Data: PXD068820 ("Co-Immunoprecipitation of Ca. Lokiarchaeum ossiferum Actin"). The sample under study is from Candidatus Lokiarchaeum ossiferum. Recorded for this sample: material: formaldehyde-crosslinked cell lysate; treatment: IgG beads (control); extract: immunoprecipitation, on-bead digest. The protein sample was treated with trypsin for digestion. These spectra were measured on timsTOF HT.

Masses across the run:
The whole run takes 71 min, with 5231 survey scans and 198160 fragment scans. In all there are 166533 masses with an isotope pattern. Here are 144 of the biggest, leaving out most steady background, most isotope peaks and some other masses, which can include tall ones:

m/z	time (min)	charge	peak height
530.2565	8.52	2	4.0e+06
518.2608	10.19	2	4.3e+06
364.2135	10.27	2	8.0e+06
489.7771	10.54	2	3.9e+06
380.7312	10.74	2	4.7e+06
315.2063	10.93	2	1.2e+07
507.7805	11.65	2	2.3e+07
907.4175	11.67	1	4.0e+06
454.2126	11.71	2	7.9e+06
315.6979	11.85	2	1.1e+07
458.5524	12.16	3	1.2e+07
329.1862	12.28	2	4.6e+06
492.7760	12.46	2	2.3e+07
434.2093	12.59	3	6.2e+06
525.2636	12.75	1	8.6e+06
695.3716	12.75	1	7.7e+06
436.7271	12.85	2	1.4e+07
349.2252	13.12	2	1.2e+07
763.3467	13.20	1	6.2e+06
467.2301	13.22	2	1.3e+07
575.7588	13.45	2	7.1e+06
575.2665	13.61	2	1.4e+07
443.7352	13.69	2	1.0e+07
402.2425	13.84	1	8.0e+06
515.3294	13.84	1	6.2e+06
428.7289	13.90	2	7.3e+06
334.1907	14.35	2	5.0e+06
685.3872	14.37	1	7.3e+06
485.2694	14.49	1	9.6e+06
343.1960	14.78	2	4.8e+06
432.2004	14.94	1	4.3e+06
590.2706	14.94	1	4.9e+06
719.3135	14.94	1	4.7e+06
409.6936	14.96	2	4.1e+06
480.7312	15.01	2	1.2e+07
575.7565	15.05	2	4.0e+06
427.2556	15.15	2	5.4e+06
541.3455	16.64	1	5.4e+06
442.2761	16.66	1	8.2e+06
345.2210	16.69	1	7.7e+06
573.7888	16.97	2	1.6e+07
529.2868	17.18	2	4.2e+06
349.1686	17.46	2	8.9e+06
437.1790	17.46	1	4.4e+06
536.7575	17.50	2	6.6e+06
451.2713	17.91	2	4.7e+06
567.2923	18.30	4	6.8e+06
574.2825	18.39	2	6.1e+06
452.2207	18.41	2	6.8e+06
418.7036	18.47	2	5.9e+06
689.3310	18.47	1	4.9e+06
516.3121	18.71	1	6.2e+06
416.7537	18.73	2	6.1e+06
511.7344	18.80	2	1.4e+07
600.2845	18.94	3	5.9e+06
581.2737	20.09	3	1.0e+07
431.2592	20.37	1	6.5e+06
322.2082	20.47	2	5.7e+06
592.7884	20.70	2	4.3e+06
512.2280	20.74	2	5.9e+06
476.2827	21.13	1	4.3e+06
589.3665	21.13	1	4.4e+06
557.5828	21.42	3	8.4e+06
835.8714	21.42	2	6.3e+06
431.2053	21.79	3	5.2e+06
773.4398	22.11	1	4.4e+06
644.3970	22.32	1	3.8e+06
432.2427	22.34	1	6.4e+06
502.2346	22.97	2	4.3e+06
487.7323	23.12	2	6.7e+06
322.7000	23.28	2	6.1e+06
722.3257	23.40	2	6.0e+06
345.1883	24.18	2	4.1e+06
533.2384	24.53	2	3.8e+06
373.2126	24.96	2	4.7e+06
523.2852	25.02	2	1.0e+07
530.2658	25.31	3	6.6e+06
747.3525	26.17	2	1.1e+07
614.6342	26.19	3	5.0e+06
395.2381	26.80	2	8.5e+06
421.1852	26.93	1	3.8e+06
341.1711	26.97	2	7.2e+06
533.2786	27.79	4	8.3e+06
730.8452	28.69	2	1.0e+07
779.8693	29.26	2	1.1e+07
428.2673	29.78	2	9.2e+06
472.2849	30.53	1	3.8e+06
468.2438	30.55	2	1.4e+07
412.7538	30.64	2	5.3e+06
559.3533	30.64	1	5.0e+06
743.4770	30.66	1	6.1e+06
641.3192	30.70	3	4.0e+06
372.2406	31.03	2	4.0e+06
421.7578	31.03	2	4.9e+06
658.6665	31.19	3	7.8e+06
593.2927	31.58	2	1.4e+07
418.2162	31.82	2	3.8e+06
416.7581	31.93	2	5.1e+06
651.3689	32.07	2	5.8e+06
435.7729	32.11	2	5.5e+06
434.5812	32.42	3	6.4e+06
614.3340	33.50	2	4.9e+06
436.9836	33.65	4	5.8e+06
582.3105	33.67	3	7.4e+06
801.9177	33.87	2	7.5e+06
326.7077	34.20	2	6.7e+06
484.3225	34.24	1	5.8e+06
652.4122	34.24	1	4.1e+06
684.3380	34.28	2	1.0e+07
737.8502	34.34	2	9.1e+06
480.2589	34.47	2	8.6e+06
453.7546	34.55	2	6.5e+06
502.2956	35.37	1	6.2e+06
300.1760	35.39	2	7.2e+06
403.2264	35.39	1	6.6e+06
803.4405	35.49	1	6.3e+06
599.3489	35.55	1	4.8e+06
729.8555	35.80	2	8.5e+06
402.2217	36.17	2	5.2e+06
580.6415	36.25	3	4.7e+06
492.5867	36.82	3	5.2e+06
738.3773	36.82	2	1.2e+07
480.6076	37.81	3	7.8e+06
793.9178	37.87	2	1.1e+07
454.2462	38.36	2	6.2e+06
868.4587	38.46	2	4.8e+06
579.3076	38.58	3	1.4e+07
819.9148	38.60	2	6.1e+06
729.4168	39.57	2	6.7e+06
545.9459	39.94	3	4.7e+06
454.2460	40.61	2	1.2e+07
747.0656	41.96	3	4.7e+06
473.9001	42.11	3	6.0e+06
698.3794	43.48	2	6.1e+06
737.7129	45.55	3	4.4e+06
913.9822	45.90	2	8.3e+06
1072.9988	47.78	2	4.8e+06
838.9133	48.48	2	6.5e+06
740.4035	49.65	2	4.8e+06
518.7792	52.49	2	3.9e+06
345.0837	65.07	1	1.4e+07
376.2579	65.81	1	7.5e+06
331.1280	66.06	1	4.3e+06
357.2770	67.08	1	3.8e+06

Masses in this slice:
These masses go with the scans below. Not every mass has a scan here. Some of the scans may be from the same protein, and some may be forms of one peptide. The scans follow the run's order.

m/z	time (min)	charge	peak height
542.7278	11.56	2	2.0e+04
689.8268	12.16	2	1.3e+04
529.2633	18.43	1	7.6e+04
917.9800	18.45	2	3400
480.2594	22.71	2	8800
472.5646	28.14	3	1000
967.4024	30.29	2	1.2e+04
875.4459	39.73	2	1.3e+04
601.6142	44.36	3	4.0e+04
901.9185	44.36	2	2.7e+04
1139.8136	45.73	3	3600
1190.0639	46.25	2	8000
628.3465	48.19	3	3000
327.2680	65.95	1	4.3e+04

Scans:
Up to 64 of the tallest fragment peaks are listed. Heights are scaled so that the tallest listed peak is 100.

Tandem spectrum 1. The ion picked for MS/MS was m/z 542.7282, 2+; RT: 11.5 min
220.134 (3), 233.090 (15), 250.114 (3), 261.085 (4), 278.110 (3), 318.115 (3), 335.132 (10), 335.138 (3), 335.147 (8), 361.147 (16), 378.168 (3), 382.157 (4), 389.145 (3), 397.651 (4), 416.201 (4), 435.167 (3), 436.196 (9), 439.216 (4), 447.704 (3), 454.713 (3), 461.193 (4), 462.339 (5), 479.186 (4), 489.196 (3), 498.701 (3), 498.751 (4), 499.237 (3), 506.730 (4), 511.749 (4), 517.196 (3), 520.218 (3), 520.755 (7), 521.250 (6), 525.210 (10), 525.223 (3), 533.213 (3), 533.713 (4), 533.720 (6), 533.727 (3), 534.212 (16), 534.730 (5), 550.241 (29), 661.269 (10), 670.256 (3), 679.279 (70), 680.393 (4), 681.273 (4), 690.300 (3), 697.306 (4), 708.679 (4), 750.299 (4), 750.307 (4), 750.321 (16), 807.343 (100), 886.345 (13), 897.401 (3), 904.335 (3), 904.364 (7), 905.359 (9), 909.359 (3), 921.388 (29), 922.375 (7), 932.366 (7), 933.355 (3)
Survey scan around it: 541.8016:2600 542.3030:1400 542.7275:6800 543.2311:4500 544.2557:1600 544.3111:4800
Interpreted peaks:
mz,ion
335.147,y(2)
436.196,y(3)
550.241,y(4)
679.279,y(5)
750.321,y(6)
807.343,y(7)
921.388,y(8)
461.193,y(8)^2
278.110,b(2)
335.138,b(3)
750.307,b(7)
533.213,y(4)-NH3
661.269,y(5)-H2O
904.364,y(8)-NH3
261.085,b(2)-NH3
389.145,b(4)-NH3
517.196,b(5)-H2O
250.114,a(2)
533.720,p-H2O^2
534.212,p-NH3^2
Candidate: YNGAENTC(cam)R (confidence 0.99)
Source protein: Solute-binding protein family 5 domain-containing protein (NEF87_002286, A0ABY6HR69)

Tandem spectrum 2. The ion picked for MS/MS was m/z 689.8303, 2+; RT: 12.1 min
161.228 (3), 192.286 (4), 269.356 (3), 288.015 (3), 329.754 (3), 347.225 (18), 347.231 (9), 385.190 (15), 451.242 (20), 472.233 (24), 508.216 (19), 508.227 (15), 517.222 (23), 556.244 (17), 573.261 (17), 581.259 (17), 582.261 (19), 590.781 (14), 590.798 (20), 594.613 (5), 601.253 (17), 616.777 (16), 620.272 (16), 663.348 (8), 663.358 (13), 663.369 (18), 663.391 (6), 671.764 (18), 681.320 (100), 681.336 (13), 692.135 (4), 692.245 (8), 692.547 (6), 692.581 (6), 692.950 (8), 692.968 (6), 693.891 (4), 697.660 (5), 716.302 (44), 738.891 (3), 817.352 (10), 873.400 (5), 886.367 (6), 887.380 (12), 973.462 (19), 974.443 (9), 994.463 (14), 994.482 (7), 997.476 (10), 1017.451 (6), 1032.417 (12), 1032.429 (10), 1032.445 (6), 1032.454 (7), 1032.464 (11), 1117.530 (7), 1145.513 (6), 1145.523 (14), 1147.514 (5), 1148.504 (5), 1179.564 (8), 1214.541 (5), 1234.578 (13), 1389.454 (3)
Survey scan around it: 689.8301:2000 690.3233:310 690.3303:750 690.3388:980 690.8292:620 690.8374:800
Interpreted peaks:
mz,ion
347.231,y(3)
663.369,y(6)
994.463,y(9)
385.190,b(3)
472.233,b(4)
716.302,b(6)
817.352,b(7)
1032.429,b(9)
1145.513,b(10)
573.261,b(10)^2
616.777,b(11)^2
886.367,b(8)-H2O
508.216,b(9)-NH3^2
1214.541,b(11)-H2O
681.320,p-NH3^2
Candidate: RNNSEDTSQISK (confidence 0.99)
Source protein: site-specific DNA-methyltransferase (adenine-specific) (NEF87_000479, A0ABY6HNP7)

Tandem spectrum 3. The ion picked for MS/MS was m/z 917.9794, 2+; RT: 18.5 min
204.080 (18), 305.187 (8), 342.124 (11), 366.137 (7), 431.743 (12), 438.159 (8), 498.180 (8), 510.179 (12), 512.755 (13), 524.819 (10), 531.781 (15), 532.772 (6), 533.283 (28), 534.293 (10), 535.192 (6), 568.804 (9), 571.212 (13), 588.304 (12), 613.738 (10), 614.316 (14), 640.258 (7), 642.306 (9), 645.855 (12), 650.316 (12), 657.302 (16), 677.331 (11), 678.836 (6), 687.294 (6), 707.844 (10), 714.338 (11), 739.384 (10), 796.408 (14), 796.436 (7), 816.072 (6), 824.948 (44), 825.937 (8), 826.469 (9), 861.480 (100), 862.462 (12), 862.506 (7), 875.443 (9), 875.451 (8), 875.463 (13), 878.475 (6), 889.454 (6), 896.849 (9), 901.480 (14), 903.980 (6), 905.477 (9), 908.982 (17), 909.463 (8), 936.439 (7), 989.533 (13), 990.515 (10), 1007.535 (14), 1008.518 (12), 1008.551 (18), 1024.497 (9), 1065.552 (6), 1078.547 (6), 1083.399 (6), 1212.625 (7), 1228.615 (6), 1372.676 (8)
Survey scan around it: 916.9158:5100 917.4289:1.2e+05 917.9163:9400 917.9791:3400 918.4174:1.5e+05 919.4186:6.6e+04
Interpreted peaks: nothing assigned
Candidate: no peptide assigned

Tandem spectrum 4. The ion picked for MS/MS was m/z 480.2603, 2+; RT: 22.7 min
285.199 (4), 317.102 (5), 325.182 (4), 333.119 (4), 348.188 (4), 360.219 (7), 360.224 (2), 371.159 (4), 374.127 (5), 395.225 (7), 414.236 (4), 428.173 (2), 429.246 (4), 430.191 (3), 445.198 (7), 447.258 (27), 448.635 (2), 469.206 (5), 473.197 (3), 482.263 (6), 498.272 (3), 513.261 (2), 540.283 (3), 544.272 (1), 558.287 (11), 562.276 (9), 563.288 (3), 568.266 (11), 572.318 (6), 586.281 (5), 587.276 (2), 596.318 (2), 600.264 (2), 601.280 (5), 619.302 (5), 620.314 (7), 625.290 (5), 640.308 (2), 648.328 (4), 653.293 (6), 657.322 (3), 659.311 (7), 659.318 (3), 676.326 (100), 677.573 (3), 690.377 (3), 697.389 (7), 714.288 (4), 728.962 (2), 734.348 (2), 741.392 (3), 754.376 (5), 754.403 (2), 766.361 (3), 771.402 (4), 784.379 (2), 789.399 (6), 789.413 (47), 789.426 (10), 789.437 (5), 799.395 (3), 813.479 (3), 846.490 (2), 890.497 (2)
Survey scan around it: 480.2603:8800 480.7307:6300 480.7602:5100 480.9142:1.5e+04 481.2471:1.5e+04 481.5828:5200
Interpreted peaks:
mz,ion
360.224,y(4)
447.258,y(5)
562.276,y(6)
619.302,y(7)
676.326,y(8)
789.413,y(9)
513.261,b(6)
657.322,b(8)
429.246,y(5)-H2O
544.272,y(6)-H2O
659.311,y(8)-NH3
771.402,y(9)-H2O
Candidate: AVLGGDSGVGK (confidence 0.99)
Source protein: GTP-binding protein (NEF87_002556, A0ABY6HRY1)

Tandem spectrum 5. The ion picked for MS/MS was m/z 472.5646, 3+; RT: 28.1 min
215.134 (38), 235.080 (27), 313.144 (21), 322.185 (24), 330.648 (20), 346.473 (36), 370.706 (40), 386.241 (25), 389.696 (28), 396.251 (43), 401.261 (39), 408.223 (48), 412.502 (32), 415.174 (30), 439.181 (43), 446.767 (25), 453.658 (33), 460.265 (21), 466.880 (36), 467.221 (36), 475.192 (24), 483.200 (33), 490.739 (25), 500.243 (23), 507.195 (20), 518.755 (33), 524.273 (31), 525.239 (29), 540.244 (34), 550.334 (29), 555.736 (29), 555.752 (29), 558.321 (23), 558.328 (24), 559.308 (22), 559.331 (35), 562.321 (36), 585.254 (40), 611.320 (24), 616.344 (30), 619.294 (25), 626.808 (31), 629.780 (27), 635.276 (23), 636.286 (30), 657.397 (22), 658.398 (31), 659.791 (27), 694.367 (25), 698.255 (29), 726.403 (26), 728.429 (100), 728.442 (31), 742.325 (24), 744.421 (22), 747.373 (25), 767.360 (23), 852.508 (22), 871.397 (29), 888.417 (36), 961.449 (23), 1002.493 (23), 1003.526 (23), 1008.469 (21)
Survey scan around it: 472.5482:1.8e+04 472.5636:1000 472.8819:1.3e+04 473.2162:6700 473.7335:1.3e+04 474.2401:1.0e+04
Interpreted peaks:
mz,ion
408.223,y(3)
888.417,y(7)
626.808,y(10)^2
415.174,b(3)
1008.469,b(8)
635.276,b(10)^2
871.397,y(7)-NH3
439.181,b(7)-H2O^2
466.880,p-NH3^3
Candidate: YNHLHDDLNFK (confidence 0.90)
Source protein: site-specific DNA-methyltransferase (adenine-specific) (NEF87_000479, A0ABY6HNP7)

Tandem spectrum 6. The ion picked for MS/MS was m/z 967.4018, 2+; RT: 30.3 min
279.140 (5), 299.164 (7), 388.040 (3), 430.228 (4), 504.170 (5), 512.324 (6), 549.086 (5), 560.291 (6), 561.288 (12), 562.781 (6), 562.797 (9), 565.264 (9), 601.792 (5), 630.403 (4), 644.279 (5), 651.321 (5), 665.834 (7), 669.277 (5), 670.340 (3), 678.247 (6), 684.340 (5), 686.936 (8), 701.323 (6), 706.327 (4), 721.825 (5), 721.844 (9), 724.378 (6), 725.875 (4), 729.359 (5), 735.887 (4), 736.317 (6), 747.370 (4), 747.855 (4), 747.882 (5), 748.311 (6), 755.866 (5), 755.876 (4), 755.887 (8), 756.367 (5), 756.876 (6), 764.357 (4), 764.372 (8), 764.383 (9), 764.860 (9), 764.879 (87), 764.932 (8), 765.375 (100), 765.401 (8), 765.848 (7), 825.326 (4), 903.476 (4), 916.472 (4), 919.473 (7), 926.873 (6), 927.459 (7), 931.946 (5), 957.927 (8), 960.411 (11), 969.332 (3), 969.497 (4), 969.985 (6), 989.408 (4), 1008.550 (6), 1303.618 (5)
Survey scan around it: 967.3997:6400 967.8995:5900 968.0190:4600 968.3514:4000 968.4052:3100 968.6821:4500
Interpreted peaks: nothing assigned
Candidate: not identified

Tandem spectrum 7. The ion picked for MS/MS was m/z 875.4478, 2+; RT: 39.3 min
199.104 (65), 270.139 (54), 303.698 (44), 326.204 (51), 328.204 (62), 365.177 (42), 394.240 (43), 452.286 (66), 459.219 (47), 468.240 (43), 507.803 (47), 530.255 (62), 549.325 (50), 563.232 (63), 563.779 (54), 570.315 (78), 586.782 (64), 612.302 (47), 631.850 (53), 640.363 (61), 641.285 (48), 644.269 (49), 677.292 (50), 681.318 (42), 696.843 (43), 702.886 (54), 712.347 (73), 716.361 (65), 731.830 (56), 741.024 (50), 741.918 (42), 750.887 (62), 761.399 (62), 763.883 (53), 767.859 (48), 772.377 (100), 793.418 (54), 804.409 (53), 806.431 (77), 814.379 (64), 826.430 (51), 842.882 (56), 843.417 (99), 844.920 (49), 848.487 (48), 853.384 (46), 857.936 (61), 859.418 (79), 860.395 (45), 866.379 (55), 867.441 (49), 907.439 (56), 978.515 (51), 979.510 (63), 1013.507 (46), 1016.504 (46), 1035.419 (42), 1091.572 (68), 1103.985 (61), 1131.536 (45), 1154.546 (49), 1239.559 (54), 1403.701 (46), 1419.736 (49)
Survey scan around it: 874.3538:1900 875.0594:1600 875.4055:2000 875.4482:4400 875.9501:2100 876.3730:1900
Interpreted peaks:
mz,ion
806.431,y(8)
978.515,y(10)
1419.736,y(14)
804.409,y(16)^2
530.255,b(6)
772.377,b(8)
843.417,b(9)
641.285,b(7)-H2O
1013.507,b(11)-H2O
979.510,y(10) iso1
Candidate: AASTAQEIATSLSSTPSK (confidence 0.90)
Source protein: Gelsolin-like domain-containing protein (NEF87_000666, A0ABY6HLJ2)

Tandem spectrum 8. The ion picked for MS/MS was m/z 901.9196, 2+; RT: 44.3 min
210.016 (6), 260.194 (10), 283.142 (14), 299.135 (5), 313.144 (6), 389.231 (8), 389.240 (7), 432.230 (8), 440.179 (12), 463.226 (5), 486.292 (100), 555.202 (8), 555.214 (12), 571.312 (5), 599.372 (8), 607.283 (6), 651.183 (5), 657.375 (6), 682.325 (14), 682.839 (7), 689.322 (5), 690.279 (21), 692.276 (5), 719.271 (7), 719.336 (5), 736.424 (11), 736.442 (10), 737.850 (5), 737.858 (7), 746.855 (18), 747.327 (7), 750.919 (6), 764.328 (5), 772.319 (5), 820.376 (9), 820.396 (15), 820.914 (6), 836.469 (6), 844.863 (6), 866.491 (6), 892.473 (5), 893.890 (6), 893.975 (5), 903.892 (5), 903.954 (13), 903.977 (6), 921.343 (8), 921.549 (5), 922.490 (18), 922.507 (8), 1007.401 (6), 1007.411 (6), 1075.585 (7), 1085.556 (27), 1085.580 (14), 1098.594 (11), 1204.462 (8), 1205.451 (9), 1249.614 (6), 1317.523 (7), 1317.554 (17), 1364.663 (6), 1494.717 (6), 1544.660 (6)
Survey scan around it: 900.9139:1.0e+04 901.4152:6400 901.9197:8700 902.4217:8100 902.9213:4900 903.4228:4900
Interpreted peaks:
mz,ion
260.194,y(2)
389.240,y(3)
486.292,y(4)
599.372,y(5)
736.442,y(6)
922.507,y(8)
1085.556,y(9)
682.325,y(11)^2
746.855,y(12)^2
820.376,y(13)^2
440.179,b(3)
555.214,b(4)
1204.462,b(9)
1317.554,b(10)
772.319,b(12)^2
737.850,y(12)-H2O^2
283.142,a(2)
Candidate: YFEDYYGEHIPEIK (confidence 0.99)
Source protein: Solute-binding protein family 5 domain-containing protein (NEF87_002286, A0ABY6HR69)

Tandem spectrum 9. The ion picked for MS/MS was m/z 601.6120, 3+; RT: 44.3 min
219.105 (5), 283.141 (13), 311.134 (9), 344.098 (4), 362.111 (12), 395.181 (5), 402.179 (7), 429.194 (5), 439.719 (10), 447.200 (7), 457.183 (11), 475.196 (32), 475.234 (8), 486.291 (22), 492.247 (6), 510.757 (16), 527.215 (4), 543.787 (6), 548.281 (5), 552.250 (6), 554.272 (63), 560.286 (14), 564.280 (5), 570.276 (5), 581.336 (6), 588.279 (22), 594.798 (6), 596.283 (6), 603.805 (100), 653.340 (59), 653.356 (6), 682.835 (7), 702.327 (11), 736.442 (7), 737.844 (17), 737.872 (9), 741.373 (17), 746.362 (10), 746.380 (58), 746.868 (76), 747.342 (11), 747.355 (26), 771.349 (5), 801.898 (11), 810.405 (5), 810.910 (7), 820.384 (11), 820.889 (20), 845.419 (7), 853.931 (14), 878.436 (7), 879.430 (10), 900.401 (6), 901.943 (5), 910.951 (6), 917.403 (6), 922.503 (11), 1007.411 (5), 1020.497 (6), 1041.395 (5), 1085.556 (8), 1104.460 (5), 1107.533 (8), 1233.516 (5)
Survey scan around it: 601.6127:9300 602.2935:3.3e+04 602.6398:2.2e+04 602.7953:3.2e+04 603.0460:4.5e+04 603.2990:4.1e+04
The same neutral mass as scan 8, in a different charge state and at about the same time. Recurring here: scan 8's y(4), y(6), y(8), y(9) and y(13)^2.
Interpreted peaks:
mz,ion
486.291,y(4)
736.442,y(6)
922.503,y(8)
1085.556,y(9)
820.384,y(13)^2
311.134,b(2)
737.844,y(12)-H2O^2
283.141,a(2)
820.889,y(13)^2 iso1
Candidate: YFEDYYGEHIPEIK (confidence 0.90)
Source protein: Solute-binding protein family 5 domain-containing protein (NEF87_002286, A0ABY6HR69)

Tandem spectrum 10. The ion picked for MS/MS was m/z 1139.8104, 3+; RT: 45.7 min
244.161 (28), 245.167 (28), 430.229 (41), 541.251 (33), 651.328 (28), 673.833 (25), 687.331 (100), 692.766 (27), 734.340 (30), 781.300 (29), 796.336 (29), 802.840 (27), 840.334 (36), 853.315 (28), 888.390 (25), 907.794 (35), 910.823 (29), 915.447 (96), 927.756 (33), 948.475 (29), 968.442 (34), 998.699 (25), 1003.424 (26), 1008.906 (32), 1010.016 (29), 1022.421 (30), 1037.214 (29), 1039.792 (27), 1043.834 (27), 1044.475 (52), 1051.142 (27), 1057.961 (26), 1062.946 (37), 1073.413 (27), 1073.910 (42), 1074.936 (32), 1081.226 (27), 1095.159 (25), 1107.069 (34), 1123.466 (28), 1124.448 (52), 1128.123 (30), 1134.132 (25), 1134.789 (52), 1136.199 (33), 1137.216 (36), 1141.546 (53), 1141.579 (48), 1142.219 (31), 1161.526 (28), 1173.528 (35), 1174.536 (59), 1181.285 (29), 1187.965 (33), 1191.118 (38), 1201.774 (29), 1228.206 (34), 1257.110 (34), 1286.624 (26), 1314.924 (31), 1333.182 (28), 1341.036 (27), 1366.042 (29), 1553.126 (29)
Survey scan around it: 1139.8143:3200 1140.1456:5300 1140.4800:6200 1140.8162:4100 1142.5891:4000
Interpreted peaks:
mz,ion
244.161,y(2)
430.229,y(4)
687.331,y(6)
915.447,y(8)
1044.475,y(9)
1173.528,y(10)
1008.906,b(19)^2
1073.413,b(20)^2
1366.042,b(25)^2
541.251,y(5)-H2O
1134.132,p-NH3^3
1073.910,b(20)^2 iso1
Candidate: KTSSDDNSTTDDDVMTTSDEVEEEVQEDAPK (confidence 0.90)
Source protein: CARDB domain-containing protein (NEF87_002898, A0ABY6HSX6)

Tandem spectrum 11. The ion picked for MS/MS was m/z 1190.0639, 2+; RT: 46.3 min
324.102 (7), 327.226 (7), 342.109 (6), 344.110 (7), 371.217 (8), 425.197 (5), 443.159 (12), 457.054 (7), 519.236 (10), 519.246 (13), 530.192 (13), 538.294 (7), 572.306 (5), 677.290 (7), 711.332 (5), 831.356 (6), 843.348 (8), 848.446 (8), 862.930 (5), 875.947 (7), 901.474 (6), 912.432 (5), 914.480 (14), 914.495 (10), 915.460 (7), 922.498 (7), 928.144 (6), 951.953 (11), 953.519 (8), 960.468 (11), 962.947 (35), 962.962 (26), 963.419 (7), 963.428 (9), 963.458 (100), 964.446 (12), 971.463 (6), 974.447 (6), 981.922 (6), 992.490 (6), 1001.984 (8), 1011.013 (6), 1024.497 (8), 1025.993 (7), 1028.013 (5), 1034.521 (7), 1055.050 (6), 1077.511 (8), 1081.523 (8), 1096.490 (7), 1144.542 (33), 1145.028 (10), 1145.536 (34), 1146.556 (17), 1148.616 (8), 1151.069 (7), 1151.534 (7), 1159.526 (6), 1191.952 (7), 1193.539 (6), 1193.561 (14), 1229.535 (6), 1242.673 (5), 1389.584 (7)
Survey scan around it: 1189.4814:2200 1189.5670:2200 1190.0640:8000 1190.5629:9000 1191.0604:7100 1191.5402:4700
Interpreted peaks: nothing assigned
Candidate: no reliable match

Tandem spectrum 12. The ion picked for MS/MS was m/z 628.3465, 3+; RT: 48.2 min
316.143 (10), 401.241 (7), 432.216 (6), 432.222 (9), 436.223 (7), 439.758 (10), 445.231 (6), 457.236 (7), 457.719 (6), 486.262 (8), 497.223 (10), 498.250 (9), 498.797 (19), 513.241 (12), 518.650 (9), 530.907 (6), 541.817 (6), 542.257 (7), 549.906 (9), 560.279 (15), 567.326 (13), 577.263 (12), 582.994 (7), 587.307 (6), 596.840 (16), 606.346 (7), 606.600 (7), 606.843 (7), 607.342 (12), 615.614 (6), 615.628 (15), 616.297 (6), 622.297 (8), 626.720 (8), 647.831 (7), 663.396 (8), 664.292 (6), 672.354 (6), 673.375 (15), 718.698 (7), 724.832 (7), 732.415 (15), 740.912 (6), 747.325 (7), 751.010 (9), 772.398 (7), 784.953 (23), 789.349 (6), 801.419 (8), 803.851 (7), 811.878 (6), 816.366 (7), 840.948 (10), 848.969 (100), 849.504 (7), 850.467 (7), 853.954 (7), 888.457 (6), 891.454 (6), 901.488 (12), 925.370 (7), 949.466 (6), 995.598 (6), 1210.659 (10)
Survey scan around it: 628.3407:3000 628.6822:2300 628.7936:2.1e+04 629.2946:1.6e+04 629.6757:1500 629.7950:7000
Interpreted peaks:
mz,ion
432.222,y(4)
560.279,y(5)
673.375,y(6)
801.419,y(7)
888.457,y(8)
606.346,y(11)^2
848.969,y(15)^2
995.598,b(9)
541.817,b(10)^2
1210.659,b(11)
436.223,y(8)-NH3^2
732.415,y(13)-NH3^2
498.250,b(5)-H2O
596.840,b(11)-H2O^2
606.843,y(11)^2 iso1
Candidate: SVESLRPLLSQIQEGAR (confidence 0.90)
Source protein: Long-chain-fatty-acyl-CoA reductase (NEF87_003607, A0ABY6HWV7)

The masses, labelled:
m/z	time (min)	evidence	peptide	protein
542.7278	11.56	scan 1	YNGAENTC(cam)R	Solute-binding protein family 5 domain-containing protein (A0ABY6HR69)
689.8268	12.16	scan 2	RNNSEDTSQISK	site-specific DNA-methyltransferase (adenine-specific) (A0ABY6HNP7)
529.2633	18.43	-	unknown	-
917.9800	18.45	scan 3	unknown	-
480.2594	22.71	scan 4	AVLGGDSGVGK	GTP-binding protein (A0ABY6HRY1)
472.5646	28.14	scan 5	YNHLHDDLNFK	site-specific DNA-methyltransferase (adenine-specific) (A0ABY6HNP7)
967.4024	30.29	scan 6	unknown	-
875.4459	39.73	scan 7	AASTAQEIATSLSSTPSK	Gelsolin-like domain-containing protein (A0ABY6HLJ2)
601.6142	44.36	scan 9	YFEDYYGEHIPEIK	Solute-binding protein family 5 domain-containing protein (A0ABY6HR69)
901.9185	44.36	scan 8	YFEDYYGEHIPEIK	Solute-binding protein family 5 domain-containing protein (A0ABY6HR69)
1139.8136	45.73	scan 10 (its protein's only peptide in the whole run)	KTSSDDNSTTDDDVMTTSDEVEEEVQEDAPK	CARDB domain-containing protein (A0ABY6HSX6) (rests on one peptide)
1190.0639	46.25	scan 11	unknown	-
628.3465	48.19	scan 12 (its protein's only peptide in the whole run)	SVESLRPLLSQIQEGAR	Long-chain-fatty-acyl-CoA reductase (A0ABY6HWV7) (rests on one peptide)
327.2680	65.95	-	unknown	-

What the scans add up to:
- Scans 1, 8 and 9: 2 peptides of Solute-binding protein family 5 domain-containing protein (NEF87_002286, A0ABY6HR69). These scans cover residues 234-247 and 535-543 of its 590 residues.
- Scans 2 and 5: 2 peptides of site-specific DNA-methyltransferase (adenine-specific) (NEF87_000479, A0ABY6HNP7). These scans cover residues 702-712 and 758-769 of its 1227 residues.